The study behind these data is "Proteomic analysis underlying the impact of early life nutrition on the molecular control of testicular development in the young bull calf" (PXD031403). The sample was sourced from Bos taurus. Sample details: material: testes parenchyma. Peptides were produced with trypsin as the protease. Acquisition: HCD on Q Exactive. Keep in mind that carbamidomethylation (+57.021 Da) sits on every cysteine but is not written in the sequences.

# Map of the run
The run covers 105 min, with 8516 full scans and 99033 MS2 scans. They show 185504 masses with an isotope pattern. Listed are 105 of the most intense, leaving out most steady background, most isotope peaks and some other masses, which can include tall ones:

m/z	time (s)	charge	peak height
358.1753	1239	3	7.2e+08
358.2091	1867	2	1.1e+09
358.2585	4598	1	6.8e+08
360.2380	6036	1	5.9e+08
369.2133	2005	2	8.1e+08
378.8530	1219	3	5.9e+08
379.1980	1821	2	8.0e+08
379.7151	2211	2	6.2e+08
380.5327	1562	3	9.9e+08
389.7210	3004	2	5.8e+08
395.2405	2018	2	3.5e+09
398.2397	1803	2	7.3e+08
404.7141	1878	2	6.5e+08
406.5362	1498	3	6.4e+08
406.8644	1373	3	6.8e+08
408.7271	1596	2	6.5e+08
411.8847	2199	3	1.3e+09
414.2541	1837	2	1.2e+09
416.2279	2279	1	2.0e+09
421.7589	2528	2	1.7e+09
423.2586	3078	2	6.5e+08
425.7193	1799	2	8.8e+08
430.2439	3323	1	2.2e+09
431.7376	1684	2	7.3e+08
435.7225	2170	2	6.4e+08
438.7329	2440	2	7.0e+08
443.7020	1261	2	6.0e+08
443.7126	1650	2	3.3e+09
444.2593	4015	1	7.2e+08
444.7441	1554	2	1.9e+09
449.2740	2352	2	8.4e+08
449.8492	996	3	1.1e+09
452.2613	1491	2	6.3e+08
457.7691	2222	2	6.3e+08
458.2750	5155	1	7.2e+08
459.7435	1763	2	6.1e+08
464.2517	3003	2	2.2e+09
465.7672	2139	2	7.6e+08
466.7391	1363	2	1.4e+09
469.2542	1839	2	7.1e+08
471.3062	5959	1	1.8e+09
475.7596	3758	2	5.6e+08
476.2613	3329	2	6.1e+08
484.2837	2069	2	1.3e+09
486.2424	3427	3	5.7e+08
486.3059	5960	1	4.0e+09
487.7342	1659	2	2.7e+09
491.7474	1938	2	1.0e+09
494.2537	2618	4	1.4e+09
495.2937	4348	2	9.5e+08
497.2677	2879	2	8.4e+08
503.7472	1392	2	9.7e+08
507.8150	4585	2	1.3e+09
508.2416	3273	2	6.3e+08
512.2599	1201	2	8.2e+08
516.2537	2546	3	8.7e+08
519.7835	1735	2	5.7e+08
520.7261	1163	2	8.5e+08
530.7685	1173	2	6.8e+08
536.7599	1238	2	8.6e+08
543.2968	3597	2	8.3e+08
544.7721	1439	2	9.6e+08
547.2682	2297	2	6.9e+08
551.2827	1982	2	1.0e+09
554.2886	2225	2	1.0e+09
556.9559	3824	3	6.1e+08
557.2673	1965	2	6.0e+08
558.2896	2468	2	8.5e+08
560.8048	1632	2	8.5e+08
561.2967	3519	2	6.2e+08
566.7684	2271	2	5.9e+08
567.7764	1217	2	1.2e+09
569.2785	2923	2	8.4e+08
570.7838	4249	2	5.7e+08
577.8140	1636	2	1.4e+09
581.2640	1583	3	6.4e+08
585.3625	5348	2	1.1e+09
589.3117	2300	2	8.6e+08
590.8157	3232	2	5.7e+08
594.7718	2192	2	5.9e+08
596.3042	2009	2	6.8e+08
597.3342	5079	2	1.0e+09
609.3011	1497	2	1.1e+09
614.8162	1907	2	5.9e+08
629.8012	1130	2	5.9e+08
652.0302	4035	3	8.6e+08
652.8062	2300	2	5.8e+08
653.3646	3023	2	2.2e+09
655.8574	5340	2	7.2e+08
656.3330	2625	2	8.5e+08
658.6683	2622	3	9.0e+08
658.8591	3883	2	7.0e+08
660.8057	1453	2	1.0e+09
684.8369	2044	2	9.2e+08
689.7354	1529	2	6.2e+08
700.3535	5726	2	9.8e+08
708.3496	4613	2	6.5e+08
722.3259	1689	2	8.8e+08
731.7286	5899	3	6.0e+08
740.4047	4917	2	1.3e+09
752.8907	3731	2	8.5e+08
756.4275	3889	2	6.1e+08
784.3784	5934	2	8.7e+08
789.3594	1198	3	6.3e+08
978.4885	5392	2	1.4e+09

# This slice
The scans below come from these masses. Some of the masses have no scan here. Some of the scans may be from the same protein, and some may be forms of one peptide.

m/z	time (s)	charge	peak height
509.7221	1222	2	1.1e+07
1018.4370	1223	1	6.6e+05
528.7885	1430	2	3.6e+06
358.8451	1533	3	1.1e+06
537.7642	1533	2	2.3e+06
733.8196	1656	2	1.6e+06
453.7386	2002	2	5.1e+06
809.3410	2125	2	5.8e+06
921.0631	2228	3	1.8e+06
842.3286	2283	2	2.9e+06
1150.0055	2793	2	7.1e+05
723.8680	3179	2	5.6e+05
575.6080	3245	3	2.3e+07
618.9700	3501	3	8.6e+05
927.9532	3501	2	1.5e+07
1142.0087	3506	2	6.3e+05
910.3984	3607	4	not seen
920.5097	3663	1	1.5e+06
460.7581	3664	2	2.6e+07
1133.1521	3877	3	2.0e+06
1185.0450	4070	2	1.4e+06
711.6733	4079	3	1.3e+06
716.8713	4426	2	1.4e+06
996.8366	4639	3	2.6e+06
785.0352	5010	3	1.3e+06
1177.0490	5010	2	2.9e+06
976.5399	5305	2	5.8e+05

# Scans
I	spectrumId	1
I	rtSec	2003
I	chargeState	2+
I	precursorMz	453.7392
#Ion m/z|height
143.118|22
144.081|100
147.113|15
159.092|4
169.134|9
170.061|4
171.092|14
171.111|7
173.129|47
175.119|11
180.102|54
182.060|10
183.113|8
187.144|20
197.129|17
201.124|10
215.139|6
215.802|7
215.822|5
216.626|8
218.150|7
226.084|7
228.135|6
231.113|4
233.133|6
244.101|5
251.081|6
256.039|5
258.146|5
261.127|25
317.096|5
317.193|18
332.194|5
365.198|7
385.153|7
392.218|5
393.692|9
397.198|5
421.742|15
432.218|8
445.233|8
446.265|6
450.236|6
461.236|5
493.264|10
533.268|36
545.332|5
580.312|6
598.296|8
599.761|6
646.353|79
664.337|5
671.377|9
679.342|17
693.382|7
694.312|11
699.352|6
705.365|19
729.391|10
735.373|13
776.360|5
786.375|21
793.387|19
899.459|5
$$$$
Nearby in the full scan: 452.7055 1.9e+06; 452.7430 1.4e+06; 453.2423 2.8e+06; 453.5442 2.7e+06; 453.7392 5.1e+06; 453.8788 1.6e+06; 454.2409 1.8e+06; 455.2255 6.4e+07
Ion assignments: 175.12: y1 | 317.19: y3 | 432.22: y4 | 533.27: y5 | 646.35: y6 | 793.39: y7 | 397.20: y7^2 | 261.13: b2 | 729.39: y7-CH4SO | 776.36: y7-NH3 | 365.20: y7-CH4SO^2 | 197.13: b2-CH4SO | 233.13: a2 | 421.74: p-CH4SO^2
Match: LM(+15.99)ITDAAR
Confidence in the match: almost certain, 99%
Source protein: Microtubule associated protein 1B (MAP1B, A0A3Q1MTY6)

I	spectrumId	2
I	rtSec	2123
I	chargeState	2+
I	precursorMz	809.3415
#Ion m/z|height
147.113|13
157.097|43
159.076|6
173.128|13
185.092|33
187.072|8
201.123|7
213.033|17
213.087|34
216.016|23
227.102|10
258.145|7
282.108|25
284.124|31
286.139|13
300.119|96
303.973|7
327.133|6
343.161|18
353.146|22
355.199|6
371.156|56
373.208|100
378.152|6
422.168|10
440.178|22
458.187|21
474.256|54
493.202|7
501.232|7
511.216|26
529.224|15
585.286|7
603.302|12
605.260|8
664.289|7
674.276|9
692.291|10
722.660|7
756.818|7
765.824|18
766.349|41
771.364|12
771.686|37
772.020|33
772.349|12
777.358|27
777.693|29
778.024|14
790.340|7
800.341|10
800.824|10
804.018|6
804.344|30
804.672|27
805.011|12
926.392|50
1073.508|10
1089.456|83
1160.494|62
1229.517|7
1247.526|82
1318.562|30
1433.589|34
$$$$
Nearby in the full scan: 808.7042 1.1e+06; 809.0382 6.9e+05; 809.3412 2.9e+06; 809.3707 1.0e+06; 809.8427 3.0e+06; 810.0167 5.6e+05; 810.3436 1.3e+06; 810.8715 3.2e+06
Ion assignments: 147.11: y1 | 373.21: y3 | 474.26: y4 | 603.30: y5 | 926.39: y7 | 1089.46: y8 | 1160.49: y9 | 1247.53: y10 | 1318.56: y11 | 1433.59: y12 | 765.82: y13^2 | 185.09: b2 | 300.12: b3 | 371.16: b4 | 458.19: b5 | 529.22: b6 | 692.29: b7 | 258.15: y2-H2O | 355.20: y3-H2O | 585.29: y5-H2O | 1229.52: y10-H2O | 756.82: y13-H2O^2 | 282.11: b3-H2O | 353.15: b4-H2O | 440.18: b5-H2O | 511.22: b6-H2O | 674.28: b7-H2O | 157.10: a2 | 343.16: a4 | 501.23: a6 | 664.29: a7 | 800.34: p-H2O^2 | 800.82: p-NH3^2 | 159.08: internal AS | 187.07: internal DA | 213.09: internal PD | 227.10: internal PE | 284.12: internal PDA | 605.26: internal PDASAY
Match: SPDASAYCYETPEK
Confidence in the match: almost certain, 99%
Source protein: Microtubule associated protein 1B (MAP1B, A0A3Q1MTY6)

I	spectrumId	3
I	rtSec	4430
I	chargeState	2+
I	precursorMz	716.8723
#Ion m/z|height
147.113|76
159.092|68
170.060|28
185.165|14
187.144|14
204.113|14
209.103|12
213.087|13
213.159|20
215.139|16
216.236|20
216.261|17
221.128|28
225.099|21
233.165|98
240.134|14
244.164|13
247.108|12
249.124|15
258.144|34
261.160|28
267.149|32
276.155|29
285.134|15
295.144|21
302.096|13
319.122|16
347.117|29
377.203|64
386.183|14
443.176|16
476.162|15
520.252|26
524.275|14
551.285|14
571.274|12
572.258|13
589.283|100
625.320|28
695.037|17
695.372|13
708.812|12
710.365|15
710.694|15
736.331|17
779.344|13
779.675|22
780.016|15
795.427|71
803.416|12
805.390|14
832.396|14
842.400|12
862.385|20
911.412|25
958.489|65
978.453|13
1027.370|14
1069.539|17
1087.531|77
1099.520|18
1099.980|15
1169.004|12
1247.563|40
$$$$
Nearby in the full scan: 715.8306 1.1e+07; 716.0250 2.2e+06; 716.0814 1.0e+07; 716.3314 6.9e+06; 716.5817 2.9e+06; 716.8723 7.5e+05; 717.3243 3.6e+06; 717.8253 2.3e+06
Ion assignments: 520.25: y4 | 736.33: y6 | 978.45: y8 | 213.16: b2 | 832.40: y7-NH3 | 185.17: a2
Match: VLLEELTDPTM(+15.99)R
Confidence in the match: highly likely, 90%
Source protein: Ankyrin repeat and SAM domain-containing protein 1A (ANKS1A, A0A3Q1MSQ6)
Likely also present: WCEYGLTFTEK/2 at m/z 717.32, with 147.11: y1 | 276.16: y2 | 347.12: b2 | 377.20: y3 | 476.16: b3 | 524.28: y4 | 625.32: y5 | 795.43: y7 | 958.49: y8 | 1087.53: y9 | 1247.56: y10

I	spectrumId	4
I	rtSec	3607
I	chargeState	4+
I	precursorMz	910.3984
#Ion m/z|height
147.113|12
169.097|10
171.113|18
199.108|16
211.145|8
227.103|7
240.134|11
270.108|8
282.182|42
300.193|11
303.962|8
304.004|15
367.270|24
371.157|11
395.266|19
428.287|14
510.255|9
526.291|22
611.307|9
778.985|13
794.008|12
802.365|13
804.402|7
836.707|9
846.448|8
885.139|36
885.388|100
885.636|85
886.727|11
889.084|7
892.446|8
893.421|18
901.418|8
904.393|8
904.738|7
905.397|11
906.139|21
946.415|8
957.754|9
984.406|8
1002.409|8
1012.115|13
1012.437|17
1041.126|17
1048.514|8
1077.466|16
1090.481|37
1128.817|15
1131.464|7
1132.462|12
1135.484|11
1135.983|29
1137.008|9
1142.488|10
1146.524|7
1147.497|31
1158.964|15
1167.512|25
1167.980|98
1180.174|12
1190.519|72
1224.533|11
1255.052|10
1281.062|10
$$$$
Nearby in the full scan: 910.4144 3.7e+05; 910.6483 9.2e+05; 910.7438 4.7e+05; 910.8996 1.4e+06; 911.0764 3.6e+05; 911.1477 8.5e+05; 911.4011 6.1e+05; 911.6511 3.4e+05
Ion assignments: 147.11: y1 | 510.26: y4 | 802.37: y6 | 1077.47: y18^2 | 1190.52: y20^2 | 794.01: y20^3 | 836.71: y21^3 | 957.75: y24^3 | 1012.12: y25^3 | 1041.13: y26^3 | 1147.50: y29^3 | 885.14: y30^4 | 199.11: b2 | 371.16: b4 | 1002.41: b9 | 1131.46: b10 | 946.42: b25^3 | 984.41: b9-H2O | 171.11: a2 | 906.14: p-NH3^4 | 270.11: internal PGD | 885.39: y30^4 M+1 | 885.64: y30^4 M+2
Match: TPGDFSYAYEKPETTTRSPDEEGYDYEAYEK
Confidence in the match: highly likely, 90%
Source protein: Microtubule associated protein 1B (MAP1B, A0A3Q1MTY6)

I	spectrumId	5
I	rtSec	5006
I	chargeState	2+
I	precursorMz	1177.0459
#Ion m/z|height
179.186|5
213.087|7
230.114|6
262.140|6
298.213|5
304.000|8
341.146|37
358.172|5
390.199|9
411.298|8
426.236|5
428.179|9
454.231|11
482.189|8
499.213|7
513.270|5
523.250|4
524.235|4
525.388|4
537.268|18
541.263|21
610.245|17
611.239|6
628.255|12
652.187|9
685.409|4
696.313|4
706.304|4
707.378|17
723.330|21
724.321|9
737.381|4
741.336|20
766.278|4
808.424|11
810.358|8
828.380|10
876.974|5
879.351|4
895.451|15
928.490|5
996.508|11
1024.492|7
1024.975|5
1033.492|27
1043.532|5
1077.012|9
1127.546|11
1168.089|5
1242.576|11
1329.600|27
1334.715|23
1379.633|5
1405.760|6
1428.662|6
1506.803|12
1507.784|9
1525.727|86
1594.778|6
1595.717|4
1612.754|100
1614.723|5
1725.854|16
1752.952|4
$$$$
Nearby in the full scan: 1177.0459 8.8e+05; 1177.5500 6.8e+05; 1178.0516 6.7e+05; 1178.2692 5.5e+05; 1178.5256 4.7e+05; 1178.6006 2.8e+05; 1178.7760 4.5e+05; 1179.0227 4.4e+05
Ion assignments: 262.14: y2 | 390.20: y3 | 537.27: y4 | 707.38: y6 | 808.42: y7 | 895.45: y8 | 996.51: y9 | 1127.55: y10 | 1242.58: y11 | 1329.60: y12 | 1428.66: y13 | 1525.73: y14 | 1612.75: y15 | 1725.85: y16 | 1033.49: y19^2 | 1077.01: y20^2 | 628.26: b6 | 741.34: b7 | 828.38: b8 | 1024.49: b10 | 1595.72: y15-NH3 | 1024.98: y19-NH3^2 | 482.19: b5-H2O | 610.25: b6-H2O | 611.24: b6-NH3 | 723.33: b7-H2O | 724.32: b7-NH3 | 810.36: b8-H2O | 213.09: internal PD | 341.15: internal PDQ | 426.24: internal QISP | 428.18: internal SPDQ | 454.23: internal PDQI | 541.26: internal PDQIS
Match: EASPDQISPVSDMTSTGLFQDK
Confidence in the match: almost certain, 99%
Source protein: Microtubule associated protein 1B (MAP1B, A0A3Q1MTY6)

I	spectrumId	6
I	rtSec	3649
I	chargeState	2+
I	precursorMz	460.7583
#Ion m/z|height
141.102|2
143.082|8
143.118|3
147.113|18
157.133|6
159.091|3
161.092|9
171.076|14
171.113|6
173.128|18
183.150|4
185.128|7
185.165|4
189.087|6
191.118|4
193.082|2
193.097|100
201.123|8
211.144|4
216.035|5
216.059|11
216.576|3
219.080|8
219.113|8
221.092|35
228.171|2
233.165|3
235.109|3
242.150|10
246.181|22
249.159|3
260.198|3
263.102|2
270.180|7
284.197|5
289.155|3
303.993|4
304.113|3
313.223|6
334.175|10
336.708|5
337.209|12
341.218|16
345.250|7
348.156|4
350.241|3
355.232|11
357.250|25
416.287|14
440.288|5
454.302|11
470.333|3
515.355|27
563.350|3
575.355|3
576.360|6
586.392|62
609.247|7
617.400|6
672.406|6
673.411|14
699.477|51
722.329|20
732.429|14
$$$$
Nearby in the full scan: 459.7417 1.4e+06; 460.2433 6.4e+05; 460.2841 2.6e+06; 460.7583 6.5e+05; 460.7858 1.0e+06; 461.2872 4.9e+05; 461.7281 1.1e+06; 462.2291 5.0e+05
Ion assignments: 147.11: y1 | 260.20: y2 | 357.25: y3 | 470.33: y4 | 617.40: y5 | 732.43: y6 | 189.09: b2 | 304.11: b3 | 171.08: b2-H2O | 161.09: a2
Match: STDFIPIK
Confidence in the match: highly likely, 90%
Source protein: Microtubule associated protein 1B (MAP1B, A0A3Q1MTY6)
Likely also present: GYLAVAVVK/2 at m/z 460.28, with 221.09: b2 | 246.18: y2 | 334.18: b3 | 345.25: y3 | 416.29: y4 | 515.36: y5 | 586.39: y6 | 699.48: y7

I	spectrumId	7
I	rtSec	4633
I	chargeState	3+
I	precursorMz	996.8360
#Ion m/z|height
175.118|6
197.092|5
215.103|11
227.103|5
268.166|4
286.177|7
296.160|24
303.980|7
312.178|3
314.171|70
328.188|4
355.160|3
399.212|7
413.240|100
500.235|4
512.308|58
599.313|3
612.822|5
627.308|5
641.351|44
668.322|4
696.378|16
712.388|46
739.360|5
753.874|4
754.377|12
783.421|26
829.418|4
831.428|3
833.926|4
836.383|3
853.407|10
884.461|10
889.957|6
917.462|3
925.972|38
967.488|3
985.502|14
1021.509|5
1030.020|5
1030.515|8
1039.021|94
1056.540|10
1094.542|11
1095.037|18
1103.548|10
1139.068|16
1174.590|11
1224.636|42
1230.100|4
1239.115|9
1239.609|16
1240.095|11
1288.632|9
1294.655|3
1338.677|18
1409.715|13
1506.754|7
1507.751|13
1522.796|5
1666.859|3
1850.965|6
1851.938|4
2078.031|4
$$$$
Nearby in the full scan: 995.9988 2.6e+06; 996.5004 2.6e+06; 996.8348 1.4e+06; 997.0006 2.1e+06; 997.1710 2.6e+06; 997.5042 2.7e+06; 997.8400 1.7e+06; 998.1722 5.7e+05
Ion assignments: 175.12: y1 | 312.18: y2 | 399.21: y3 | 696.38: y6 | 884.46: y8 | 985.50: y9 | 1056.54: y10 | 1224.64: y12 | 612.82: y12^2 | 1338.68: y13 | 1409.72: y14 | 1522.80: y15 | 1666.86: y17 | 833.93: y17^2 | 925.97: y19^2 | 1039.02: y21^2 | 1103.55: y22^2 | 1139.07: y23^2 | 1174.59: y24^2 | 1288.63: y26^2 | 215.10: b2 | 314.17: b3 | 413.24: b4 | 512.31: b5 | 641.35: b6 | 712.39: b7 | 783.42: b8 | 967.49: y9-H2O | 917.46: y19-NH3^2 | 1030.02: y21-H2O^2 | 1030.52: y21-NH3^2 | 1094.54: y22-H2O^2 | 1095.04: y22-NH3^2 | 1230.10: y25-H2O^2 | 197.09: b2-H2O | 296.16: b3-H2O | 286.18: a3 | 227.10: internal EP | 328.19: internal VVE
Match: (+42.01)-ATVVVEAAEPEPSGSIANPAATTSPSLSHR
Confidence in the match: almost certain, 99%
Source protein: Microtubule associated protein 1B (MAP1B, A0A3Q1MTY6)

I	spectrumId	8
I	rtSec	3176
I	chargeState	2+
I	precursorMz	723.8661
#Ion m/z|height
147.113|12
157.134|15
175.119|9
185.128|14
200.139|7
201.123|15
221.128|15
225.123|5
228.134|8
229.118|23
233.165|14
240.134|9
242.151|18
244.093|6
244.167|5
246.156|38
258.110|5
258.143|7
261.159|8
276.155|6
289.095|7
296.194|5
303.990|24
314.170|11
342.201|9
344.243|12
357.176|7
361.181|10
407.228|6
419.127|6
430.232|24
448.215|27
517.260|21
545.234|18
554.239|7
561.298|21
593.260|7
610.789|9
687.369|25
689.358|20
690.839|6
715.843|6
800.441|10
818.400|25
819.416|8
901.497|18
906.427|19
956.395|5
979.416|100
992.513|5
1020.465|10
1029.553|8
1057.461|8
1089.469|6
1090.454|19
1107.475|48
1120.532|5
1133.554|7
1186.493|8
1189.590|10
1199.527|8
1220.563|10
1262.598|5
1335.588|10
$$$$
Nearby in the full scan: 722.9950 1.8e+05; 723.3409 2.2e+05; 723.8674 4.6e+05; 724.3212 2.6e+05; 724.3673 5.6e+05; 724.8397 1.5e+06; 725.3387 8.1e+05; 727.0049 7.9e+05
Ion assignments: 147.11: y1 | 276.16: y2 | 430.23: y4 | 517.26: y5 | 687.37: y7 | 800.44: y8 | 901.50: y9 | 1029.55: y10 | 1189.59: y11 | 258.14: b3 | 240.13: b3-H2O
Match: ASVCQTLGISPGEK
Confidence in the match: almost certain, 99%
Source protein: Structural maintenance of chromosomes flexible hinge domain-containing protein 1 (SMCHD1, A0AAA9RTW0)

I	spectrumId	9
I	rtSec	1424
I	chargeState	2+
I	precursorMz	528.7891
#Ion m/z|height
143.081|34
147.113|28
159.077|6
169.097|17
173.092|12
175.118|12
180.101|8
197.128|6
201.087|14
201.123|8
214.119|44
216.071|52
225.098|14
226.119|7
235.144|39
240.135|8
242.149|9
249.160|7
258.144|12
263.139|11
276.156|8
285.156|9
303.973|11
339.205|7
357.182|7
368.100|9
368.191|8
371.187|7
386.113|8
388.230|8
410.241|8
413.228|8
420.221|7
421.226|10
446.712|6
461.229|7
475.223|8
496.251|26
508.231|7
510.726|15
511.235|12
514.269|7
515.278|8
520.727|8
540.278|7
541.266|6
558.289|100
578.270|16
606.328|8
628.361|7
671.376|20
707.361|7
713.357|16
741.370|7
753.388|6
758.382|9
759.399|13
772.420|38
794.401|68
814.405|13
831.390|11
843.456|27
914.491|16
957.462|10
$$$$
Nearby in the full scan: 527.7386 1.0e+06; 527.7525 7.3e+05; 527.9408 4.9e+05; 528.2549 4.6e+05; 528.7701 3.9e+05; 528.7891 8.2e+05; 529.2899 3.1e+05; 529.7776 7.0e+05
Ion assignments: 147.11: y1 | 276.16: y2 | 558.29: y5 | 671.38: y6 | 772.42: y7 | 843.46: y8 | 914.49: y9 | 143.08: b2 | 214.12: b3 | 285.16: b4 | 258.14: y2-H2O | 540.28: y5-H2O | 541.27: y5-NH3 | 413.23: y8-H2O^2 | 368.19: b5-H2O
Match: AAAATLPANEK
Confidence in the match: almost certain, 99%
Source protein: Solute carrier family 7 member 5 (SLC7A5, A0A3Q1LKY5)

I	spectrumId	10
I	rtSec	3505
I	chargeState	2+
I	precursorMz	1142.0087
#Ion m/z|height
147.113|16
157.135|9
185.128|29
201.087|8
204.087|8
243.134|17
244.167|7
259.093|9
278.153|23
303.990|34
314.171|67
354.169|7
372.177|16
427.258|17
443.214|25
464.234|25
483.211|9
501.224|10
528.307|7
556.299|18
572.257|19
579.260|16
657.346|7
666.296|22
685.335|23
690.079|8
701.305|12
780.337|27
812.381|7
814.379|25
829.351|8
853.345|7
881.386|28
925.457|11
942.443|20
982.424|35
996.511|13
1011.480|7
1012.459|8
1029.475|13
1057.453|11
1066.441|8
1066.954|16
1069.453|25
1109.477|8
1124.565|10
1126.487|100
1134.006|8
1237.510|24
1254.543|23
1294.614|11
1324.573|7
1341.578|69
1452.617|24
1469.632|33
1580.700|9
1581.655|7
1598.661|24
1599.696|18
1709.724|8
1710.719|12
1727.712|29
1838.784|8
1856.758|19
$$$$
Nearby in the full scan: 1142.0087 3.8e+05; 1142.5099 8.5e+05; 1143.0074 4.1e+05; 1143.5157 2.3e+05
Ion assignments: 147.11: y1 | 278.15: y2 | 464.23: y3 | 579.26: y4 | 666.30: y5 | 780.34: y6 | 881.39: y7 | 982.42: y8 | 1069.45: y9 | 1126.49: y10 | 1254.54: y11 | 1341.58: y12 | 1469.63: y13 | 1598.66: y14 | 1727.71: y15 | 1856.76: y16 | 185.13: b2 | 314.17: b3 | 427.26: b4 | 556.30: b5 | 685.34: b6 | 814.38: b7 | 942.44: b8 | 1029.48: b9 | 1109.48: y10-NH3 | 1237.51: y11-NH3 | 1452.62: y13-NH3 | 1581.66: y14-NH3 | 1709.72: y15-H2O | 1710.72: y15-NH3 | 1838.78: y16-H2O | 1011.48: b9-H2O | 1012.46: b9-NH3 | 1599.70: b15-H2O | 157.14: a2 | 657.35: a6 | 201.09: internal AE | 243.13: internal EL | 259.09: internal EE | 354.17: internal ELE-H2O | 372.18: internal ELE | 443.21: internal AELE
Match: IAELEEEQSQGSTTNSDWMK
Confidence in the match: almost certain, 99%
Source protein: Microtubule associated protein 1B (MAP1B, A0A3Q1MTY6)

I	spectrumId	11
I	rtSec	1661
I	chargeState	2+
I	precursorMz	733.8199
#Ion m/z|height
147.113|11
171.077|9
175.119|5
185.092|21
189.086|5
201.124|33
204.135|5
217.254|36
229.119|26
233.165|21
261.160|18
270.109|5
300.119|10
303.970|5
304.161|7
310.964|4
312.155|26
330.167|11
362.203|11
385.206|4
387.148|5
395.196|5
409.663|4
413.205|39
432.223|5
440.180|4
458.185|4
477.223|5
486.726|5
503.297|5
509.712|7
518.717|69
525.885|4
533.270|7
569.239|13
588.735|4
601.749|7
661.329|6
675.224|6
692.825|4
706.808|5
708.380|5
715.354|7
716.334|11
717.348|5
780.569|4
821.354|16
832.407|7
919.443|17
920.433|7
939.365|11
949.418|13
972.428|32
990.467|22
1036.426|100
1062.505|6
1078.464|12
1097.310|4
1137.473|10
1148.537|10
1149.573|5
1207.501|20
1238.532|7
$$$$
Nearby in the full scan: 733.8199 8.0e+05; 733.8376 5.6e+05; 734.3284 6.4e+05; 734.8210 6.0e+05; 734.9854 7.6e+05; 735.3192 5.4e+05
Ion assignments: 147.11: y1 | 204.14: y2 | 362.20: y4 | 939.37: y9 | 1036.43: y10 | 518.72: y10^2 | 1137.47: y11 | 569.24: y11^2 | 1238.53: y12 | 229.12: b2 | 330.17: b3 | 972.43: y10-CH4SO | 509.71: y10-H2O^2 | 312.16: b3-H2O | 413.21: b4-H2O | 201.12: a2
Match: DLTTPGM(+15.99)EEDTGGK
Confidence in the match: almost certain, 99%
Source protein: Microtubule associated protein 1B (MAP1B, A0A3Q1MTY6)

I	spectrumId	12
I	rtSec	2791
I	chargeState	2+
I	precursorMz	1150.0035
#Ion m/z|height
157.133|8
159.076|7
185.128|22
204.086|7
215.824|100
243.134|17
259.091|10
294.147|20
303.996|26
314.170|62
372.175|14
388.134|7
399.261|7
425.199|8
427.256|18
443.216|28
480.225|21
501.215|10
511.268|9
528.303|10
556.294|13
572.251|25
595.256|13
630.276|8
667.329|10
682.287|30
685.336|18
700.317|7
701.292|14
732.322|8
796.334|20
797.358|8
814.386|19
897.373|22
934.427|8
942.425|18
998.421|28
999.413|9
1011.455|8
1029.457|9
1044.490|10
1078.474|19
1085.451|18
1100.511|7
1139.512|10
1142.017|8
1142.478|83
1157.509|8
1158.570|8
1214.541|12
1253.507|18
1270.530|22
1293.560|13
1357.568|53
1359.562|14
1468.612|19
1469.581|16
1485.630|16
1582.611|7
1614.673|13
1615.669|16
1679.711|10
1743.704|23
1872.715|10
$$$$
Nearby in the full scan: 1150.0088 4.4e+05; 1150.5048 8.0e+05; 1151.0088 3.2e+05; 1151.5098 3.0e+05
Relative to scan 10, the neutral mass is about 15.99 Da heavier. Shared peaks include scan 10's b2, b3, b4, b5, b6, b7, b8 and b9. Shifted by that mass: that scan's y2 to 294.15, y3 to 480.23, y4 to 595.26, y5 to 682.29, y6 to 796.33.
Ion assignments: 294.15: y2 | 480.23: y3 | 595.26: y4 | 682.29: y5 | 796.33: y6 | 897.37: y7 | 998.42: y8 | 1085.45: y9 | 1142.48: y10 | 1270.53: y11 | 1357.57: y12 | 1485.63: y13 | 1614.67: y14 | 1743.70: y15 | 185.13: b2 | 314.17: b3 | 427.26: b4 | 556.29: b5 | 685.34: b6 | 814.39: b7 | 942.43: b8 | 1029.46: b9 | 1157.51: b10 | 1214.54: b11 | 934.43: y8-CH4SO | 1078.47: y10-CH4SO | 1253.51: y11-NH3 | 1293.56: y12-CH4SO | 1468.61: y13-NH3 | 1679.71: y15-CH4SO | 667.33: b6-H2O | 1011.46: b9-H2O | 1139.51: b10-H2O | 157.13: a2 | 399.26: a4 | 528.30: a5 | 243.13: internal EL | 259.09: internal EE | 372.18: internal ELE | 388.13: internal EEE | 501.22: internal ELEE | 1615.67: y14 M+1
Match: IAELEEEQSQGSTTNSDWM(+15.99)K
Confidence in the match: almost certain, 99%
Source protein: Microtubule associated protein 1B (MAP1B, A0A3Q1MTY6)

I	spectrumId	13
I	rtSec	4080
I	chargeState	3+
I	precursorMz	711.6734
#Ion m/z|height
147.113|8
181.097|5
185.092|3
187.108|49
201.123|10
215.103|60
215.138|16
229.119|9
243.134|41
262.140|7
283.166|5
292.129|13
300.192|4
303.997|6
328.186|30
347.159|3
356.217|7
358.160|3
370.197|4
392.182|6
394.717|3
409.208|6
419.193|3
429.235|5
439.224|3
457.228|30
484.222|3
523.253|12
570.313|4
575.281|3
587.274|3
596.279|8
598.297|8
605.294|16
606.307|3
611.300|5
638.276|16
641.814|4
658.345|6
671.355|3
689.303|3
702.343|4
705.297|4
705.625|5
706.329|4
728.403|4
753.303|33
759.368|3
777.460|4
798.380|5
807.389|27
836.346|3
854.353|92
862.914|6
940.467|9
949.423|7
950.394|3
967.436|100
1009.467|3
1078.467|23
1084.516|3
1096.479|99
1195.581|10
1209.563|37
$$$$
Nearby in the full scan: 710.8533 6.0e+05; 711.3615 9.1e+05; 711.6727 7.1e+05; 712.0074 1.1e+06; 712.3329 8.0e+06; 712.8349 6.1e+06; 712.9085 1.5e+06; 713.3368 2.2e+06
Ion assignments: 940.47: y8 | 1195.58: y11 | 598.30: y11^2 | 641.81: y12^2 | 807.39: y15^2 | 229.12: b2 | 392.18: b3 | 798.38: y15-H2O^2 | 862.91: y16-NH3^2 | 201.12: a2
Match: DLYQPSFSPASPHTPGFER
Confidence in the match: highly likely, 90%
Source protein: Oxysterol-binding protein (OSBPL8, A0A3Q1LU41)

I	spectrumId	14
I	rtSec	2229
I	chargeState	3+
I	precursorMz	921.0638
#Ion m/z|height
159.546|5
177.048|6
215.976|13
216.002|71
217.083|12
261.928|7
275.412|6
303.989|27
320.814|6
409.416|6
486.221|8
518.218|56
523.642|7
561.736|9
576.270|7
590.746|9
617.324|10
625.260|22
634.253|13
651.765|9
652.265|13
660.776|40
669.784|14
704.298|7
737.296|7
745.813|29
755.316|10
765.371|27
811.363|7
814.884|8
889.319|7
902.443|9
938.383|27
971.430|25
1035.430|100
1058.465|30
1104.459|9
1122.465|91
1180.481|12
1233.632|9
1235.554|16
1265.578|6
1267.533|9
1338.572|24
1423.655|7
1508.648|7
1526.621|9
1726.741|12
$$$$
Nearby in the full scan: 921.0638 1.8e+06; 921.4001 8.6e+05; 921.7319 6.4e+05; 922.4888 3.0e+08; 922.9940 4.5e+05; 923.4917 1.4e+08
Ion assignments: 938.38: y8 | 1035.43: y9 | 518.22: y9^2 | 1122.47: y10 | 561.74: y10^2 | 1235.55: y11 | 217.08: b2 | 1180.48: b11 | 590.75: b11^2 | 1267.53: b12 | 634.25: b12^2 | 1338.57: b13 | 669.78: b13^2 | 1526.62: b15 | 1726.74: b17 | 971.43: y9-CH4SO | 486.22: y9-CH4SO^2 | 1058.47: y10-CH4SO | 1104.46: y10-H2O | 625.26: b12-H2O^2 | 660.78: b13-H2O^2 | 704.30: b14-H2O^2 | 1508.65: b15-H2O | 755.32: b15-NH3^2 | 811.36: b16-H2O^2
Match: TDATDGRDYNASASTISPPSSM(+15.99)EEDK
Confidence in the match: highly likely, 90%
Source protein: Microtubule associated protein 1B (MAP1B, A0A3Q1MTY6)

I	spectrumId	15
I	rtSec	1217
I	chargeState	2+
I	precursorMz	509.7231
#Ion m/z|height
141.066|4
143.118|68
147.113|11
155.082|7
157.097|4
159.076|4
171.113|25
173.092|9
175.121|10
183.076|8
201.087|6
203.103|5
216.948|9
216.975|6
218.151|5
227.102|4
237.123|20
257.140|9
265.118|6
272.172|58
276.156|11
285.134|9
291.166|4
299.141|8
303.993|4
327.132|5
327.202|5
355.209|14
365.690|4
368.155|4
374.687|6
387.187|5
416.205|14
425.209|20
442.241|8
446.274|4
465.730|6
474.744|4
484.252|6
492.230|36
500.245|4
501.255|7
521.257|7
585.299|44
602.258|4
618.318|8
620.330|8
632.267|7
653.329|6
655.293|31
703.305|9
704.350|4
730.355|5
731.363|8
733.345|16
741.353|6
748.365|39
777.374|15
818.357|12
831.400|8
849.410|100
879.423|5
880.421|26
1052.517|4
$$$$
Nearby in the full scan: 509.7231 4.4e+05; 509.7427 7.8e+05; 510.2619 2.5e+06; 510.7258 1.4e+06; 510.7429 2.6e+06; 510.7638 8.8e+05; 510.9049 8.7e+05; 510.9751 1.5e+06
Ion assignments: 147.11: y1 | 276.16: y2 | 492.23: y4 | 655.29: y5 | 818.36: y6 | 201.09: b2 | 387.19: y3-H2O | 183.08: b2-H2O | 173.09: a2
Match: EAYYSEEK
Confidence in the match: almost certain, 99%
Source protein: Microtubule associated protein 1B (MAP1B, A0A3Q1MTY6)

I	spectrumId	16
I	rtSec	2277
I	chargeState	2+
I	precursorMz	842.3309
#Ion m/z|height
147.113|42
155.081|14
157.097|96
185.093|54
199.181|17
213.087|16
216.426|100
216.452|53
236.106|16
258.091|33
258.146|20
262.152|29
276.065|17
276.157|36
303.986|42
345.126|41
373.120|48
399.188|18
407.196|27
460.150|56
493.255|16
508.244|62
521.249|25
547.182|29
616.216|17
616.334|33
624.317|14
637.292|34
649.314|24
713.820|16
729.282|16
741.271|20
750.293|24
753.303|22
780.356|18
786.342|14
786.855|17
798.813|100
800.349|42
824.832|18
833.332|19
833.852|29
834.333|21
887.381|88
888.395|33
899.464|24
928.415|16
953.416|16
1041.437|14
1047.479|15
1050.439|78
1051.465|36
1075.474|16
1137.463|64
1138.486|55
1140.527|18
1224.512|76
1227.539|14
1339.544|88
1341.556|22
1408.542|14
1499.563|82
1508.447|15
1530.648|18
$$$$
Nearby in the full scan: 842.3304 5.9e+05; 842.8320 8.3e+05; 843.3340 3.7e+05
Ion assignments: 147.11: y1 | 276.16: y2 | 407.20: y3 | 508.24: y4 | 637.29: y5 | 800.35: y6 | 887.38: y7 | 1050.44: y8 | 1137.46: y9 | 1224.51: y10 | 1339.54: y11 | 1499.56: y12 | 750.29: y12^2 | 798.81: y13^2 | 185.09: b2 | 345.13: b3 | 460.15: b4 | 547.18: b5 | 258.15: y2-H2O | 741.27: y12-H2O^2 | 157.10: a2 | 833.33: p-H2O^2 | 258.09: internal PC | 276.07: internal CD | 373.12: internal PCD
Match: SPCDSSYSYETMEK
Confidence in the match: almost certain, 99%
Source protein: Microtubule associated protein 1B (MAP1B, A0A3Q1MTY6)

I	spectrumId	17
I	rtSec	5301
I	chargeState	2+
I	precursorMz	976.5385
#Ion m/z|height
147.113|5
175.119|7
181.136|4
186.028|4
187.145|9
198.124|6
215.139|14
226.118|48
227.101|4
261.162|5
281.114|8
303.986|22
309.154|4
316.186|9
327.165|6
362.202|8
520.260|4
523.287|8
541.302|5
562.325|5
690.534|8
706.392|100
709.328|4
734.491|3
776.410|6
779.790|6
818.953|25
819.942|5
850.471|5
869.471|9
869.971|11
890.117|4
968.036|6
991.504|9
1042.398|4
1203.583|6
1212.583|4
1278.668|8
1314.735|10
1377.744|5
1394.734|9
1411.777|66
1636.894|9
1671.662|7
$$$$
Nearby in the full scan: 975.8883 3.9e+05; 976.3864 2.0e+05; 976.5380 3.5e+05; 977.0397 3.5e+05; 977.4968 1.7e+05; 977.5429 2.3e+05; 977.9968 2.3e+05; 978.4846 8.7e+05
Ion assignments: 147.11: y1 | 362.20: y3 | 562.33: y5 | 991.50: y9 | 1314.74: y12 | 1411.78: y13 | 706.39: y13^2 | 1636.89: y15 | 818.95: y15^2 | 869.47: y16^2 | 215.14: b2 | 316.19: b3 | 541.30: b5 | 1394.73: y13-NH3 | 523.29: b5-H2O | 187.15: a2 | 968.04: p-NH3^2 | 198.12: internal PQ-CO | 226.12: internal PQ | 309.15: internal TPQ-H2O | 327.17: internal TPQ | 869.97: y16^2 M+1
Match: TLTPQPPLISNLDSISQK
Confidence in the match: highly likely, 90%
Source protein: Ankyrin repeat and SAM domain-containing protein 1A (ANKS1A, A0A3Q1MSQ6)

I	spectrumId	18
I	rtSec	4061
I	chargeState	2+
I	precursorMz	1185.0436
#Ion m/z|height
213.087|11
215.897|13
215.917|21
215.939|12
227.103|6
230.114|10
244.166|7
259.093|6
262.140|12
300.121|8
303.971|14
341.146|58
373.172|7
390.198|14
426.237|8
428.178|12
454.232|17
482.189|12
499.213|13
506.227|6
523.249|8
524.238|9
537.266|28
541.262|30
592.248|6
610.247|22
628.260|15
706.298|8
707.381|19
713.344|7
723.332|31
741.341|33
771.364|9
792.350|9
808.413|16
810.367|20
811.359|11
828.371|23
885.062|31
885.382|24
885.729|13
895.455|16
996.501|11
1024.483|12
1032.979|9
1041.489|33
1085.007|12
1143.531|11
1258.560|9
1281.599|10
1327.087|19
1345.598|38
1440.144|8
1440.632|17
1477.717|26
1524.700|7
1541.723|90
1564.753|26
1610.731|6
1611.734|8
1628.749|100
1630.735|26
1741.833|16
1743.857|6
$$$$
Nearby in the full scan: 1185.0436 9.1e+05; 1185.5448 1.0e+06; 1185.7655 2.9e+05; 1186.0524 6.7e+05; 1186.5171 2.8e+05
Relative to scan 5, this peptide measures about 16.00 Da heavier. Recurring here: scan 5's b10, y2, y3, y4, y6, y7, y8 and y9. Moved by the same mass: scan 5's y10 to 1143.53, y11 to 1258.56, y12 to 1345.60, y14 to 1541.72, y15 to 1628.75.
Ion assignments: 262.14: y2 | 390.20: y3 | 537.27: y4 | 707.38: y6 | 808.41: y7 | 895.46: y8 | 996.50: y9 | 1143.53: y10 | 1258.56: y11 | 1345.60: y12 | 1541.72: y14 | 771.36: y14^2 | 1628.75: y15 | 1741.83: y16 | 1041.49: y19^2 | 1085.01: y20^2 | 628.26: b6 | 741.34: b7 | 828.37: b8 | 1024.48: b10 | 373.17: y3-NH3 | 1281.60: y12-CH4SO | 1477.72: y14-CH4SO | 1524.70: y14-NH3 | 1564.75: y15-CH4SO | 1610.73: y15-H2O | 1611.73: y15-NH3 | 1032.98: y19-NH3^2 | 482.19: b5-H2O | 610.25: b6-H2O | 723.33: b7-H2O | 810.37: b8-H2O | 811.36: b8-NH3 | 713.34: a7 | 213.09: internal PD | 300.12: internal SPD | 341.15: internal PDQ | 426.24: internal QISP | 428.18: internal SPDQ | 454.23: internal PDQI | 541.26: internal PDQIS
Match: EASPDQISPVSDM(+15.99)TSTGLFQDK
Confidence in the match: almost certain, 99%
Source protein: Microtubule associated protein 1B (MAP1B, A0A3Q1MTY6)

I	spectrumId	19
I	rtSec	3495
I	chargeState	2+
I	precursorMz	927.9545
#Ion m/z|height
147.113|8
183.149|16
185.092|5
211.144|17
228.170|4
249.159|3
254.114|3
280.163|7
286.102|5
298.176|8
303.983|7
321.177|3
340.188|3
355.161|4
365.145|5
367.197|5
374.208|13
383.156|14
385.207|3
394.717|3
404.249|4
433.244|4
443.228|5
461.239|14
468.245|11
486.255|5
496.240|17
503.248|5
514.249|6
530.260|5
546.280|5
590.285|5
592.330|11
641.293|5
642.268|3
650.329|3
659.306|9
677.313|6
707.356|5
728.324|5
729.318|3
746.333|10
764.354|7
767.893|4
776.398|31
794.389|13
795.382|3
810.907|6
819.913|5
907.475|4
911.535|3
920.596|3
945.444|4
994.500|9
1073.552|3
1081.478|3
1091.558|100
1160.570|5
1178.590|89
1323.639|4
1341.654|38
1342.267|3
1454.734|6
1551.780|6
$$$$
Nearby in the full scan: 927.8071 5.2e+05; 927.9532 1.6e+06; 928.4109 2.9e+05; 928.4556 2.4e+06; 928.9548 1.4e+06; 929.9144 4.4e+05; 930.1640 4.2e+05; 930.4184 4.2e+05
Ion assignments: 147.11: y1 | 404.25: y4 | 592.33: y6 | 707.36: y7 | 794.39: y8 | 907.48: y9 | 994.50: y10 | 1091.56: y11 | 546.28: y11^2 | 1178.59: y12 | 1341.65: y13 | 1454.73: y14 | 1551.78: y15 | 776.40: y15^2 | 819.91: y16^2 | 514.25: b5 | 677.31: b6 | 228.17: y2-H2O | 1073.55: y11-H2O | 1160.57: y12-H2O | 1323.64: y13-H2O | 810.91: y16-H2O^2 | 286.10: b3-H2O | 383.16: b4-H2O | 496.24: b5-H2O | 659.31: b6-H2O | 746.33: b7-H2O | 486.26: a5 | 183.15: internal PL-CO | 185.09: internal SP | 211.14: internal PL | 280.16: internal SPL-H2O | 298.18: internal SPL | 374.21: internal PLY | 385.21: internal SSPL | 461.24: internal SPLY
Match: ESSPLYSPSLSDSTSAVK
Confidence in the match: almost certain, 99%
Source protein: Microtubule associated protein 1B (MAP1B, A0A3Q1MTY6)

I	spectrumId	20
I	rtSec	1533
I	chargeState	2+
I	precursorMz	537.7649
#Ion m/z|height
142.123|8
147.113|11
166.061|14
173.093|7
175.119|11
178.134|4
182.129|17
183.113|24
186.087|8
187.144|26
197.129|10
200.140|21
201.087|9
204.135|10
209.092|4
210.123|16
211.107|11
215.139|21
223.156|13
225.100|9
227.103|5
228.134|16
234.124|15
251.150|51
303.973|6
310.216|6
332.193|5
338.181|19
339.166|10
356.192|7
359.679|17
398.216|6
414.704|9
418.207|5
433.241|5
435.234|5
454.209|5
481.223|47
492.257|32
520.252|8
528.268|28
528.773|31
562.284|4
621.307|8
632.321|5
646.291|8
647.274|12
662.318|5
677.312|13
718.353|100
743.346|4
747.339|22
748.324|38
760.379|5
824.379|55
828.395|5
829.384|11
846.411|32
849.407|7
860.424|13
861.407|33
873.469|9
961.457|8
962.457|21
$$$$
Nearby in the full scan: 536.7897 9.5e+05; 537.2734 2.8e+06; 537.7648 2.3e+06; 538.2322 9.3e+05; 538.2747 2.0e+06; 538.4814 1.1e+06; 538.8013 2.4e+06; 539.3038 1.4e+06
Ion assignments: 147.11: y1 | 204.14: y2 | 332.19: y3 | 433.24: y4 | 562.28: y5 | 677.31: y6 | 824.38: y7 | 481.22: y8^2 | 251.15: b2 | 398.22: b3 | 223.16: a2
Match: LHFDETQGK
Confidence in the match: almost certain, 99%
Source protein: Structural maintenance of chromosomes flexible hinge domain-containing protein 1 (SMCHD1, A0AAA9RTW0)

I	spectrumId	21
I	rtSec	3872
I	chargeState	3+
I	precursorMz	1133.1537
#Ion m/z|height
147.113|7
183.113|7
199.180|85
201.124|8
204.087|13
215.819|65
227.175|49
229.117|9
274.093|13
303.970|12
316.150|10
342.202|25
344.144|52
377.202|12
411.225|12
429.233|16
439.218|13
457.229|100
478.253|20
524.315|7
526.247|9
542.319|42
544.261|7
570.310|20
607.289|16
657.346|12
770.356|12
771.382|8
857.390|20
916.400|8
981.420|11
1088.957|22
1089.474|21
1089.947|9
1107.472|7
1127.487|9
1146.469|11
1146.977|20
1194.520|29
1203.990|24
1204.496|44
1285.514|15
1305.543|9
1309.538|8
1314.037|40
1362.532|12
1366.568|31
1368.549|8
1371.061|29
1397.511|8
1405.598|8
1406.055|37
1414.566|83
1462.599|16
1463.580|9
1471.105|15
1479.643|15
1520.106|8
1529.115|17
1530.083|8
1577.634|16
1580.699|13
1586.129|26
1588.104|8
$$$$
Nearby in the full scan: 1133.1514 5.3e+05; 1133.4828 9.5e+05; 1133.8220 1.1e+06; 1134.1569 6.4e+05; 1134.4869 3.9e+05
Ion assignments: 147.11: y1 | 377.20: y3 | 478.25: y4 | 607.29: y5 | 770.36: y6 | 857.39: y7 | 1107.47: y9 | 1194.52: y10 | 1309.54: y11 | 1366.57: y12 | 1479.64: y13 | 1580.70: y14 | 916.40: y17^2 | 1088.96: y20^2 | 1146.47: y21^2 | 1203.99: y22^2 | 1285.51: y23^2 | 1314.04: y24^2 | 1371.06: y25^2 | 1414.57: y26^2 | 1471.11: y27^2 | 1586.13: y29^2 | 227.18: b2 | 342.20: b3 | 457.23: b4 | 570.31: b5 | 657.35: b6 | 771.38: b7 | 1462.60: y13-NH3 | 1362.53: y25-NH3^2 | 1406.06: y26-NH3^2 | 1520.11: y28-NH3^2 | 1577.63: y29-NH3^2 | 439.22: b4-H2O | 1089.47: b10-NH3 | 1204.50: b11-NH3 | 1305.54: b25-H2O^2 | 199.18: a2 | 429.23: a4 | 542.32: a5 | 1127.49: p-NH3^3 | 183.11: internal IS-H2O | 201.12: internal IS | 229.12: internal LD | 316.15: internal DIS | 344.14: internal LDD | 1146.98: y21^2 M+1
Match: LLDDISNGYDDSEEGGHTLGDSSYSYETTEK
Confidence in the match: almost certain, 99%
Source protein: Microtubule associated protein 1B (MAP1B, A0A3Q1MTY6)

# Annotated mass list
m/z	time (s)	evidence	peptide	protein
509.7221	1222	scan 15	EAYYSEEK	MAP1B
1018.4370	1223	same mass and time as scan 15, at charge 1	EAYYSEEK	MAP1B
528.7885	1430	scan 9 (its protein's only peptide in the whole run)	AAAATLPANEK	SLC7A5 (rests on one peptide)
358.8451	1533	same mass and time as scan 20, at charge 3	LHFDETQGK	SMCHD1
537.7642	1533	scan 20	LHFDETQGK	SMCHD1
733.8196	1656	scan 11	DLTTPGM(+15.99)EEDTGGK	MAP1B
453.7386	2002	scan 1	LM(+15.99)ITDAAR	MAP1B
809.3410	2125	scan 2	SPDASAYCYETPEK	MAP1B
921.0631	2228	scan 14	TDATDGRDYNASASTISPPSSM(+15.99)EEDK	MAP1B
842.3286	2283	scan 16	SPCDSSYSYETMEK	MAP1B
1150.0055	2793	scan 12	IAELEEEQSQGSTTNSDWM(+15.99)K	MAP1B
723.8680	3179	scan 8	ASVCQTLGISPGEK	SMCHD1
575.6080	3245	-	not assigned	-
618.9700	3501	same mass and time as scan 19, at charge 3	ESSPLYSPSLSDSTSAVK	MAP1B
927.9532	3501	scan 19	ESSPLYSPSLSDSTSAVK	MAP1B
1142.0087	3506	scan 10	IAELEEEQSQGSTTNSDWMK	MAP1B
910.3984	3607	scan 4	TPGDFSYAYEKPETTTRSPDEEGYDYEAYEK	MAP1B
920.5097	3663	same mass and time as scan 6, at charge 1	STDFIPIK	MAP1B
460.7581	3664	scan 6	STDFIPIK	MAP1B
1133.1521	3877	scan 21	LLDDISNGYDDSEEGGHTLGDSSYSYETTEK	MAP1B
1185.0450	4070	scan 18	EASPDQISPVSDM(+15.99)TSTGLFQDK	MAP1B
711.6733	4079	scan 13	DLYQPSFSPASPHTPGFER	OSBPL8
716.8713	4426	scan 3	VLLEELTDPTM(+15.99)R	ANKS1A
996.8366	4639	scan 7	(+42.01)-ATVVVEAAEPEPSGSIANPAATTSPSLSHR	MAP1B
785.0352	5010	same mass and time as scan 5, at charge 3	EASPDQISPVSDMTSTGLFQDK	MAP1B
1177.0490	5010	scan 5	EASPDQISPVSDMTSTGLFQDK	MAP1B
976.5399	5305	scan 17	TLTPQPPLISNLDSISQK	ANKS1A

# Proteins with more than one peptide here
- Scans 1, 2, 4, 5, 6, 7, 10, 11, 12, 14, 15, 16, 18, 19 and 21: 13 peptides of Microtubule associated protein 1B (MAP1B, A0A3Q1MTY6). These scans cover residues 2-31, 126-133, 328-347, 1183-1208, 1216-1223, 1430-1451, 1456-1463, 1786-1803, 1845-1889, 1910-1923, 1978-2008 and 2029-2042 of its 2463 residues.
- Scans 3 and 17: 2 peptides of Ankyrin repeat and SAM domain-containing protein 1A (ANKS1A, A0A3Q1MSQ6). These scans cover residues 192-203 and 343-360 of its 1192 residues.
- Scans 8 and 20: 2 peptides of Structural maintenance of chromosomes flexible hinge domain-containing protein 1 (SMCHD1, A0AAA9RTW0). These scans cover residues 55-68 and 166-174 of its 2007 residues.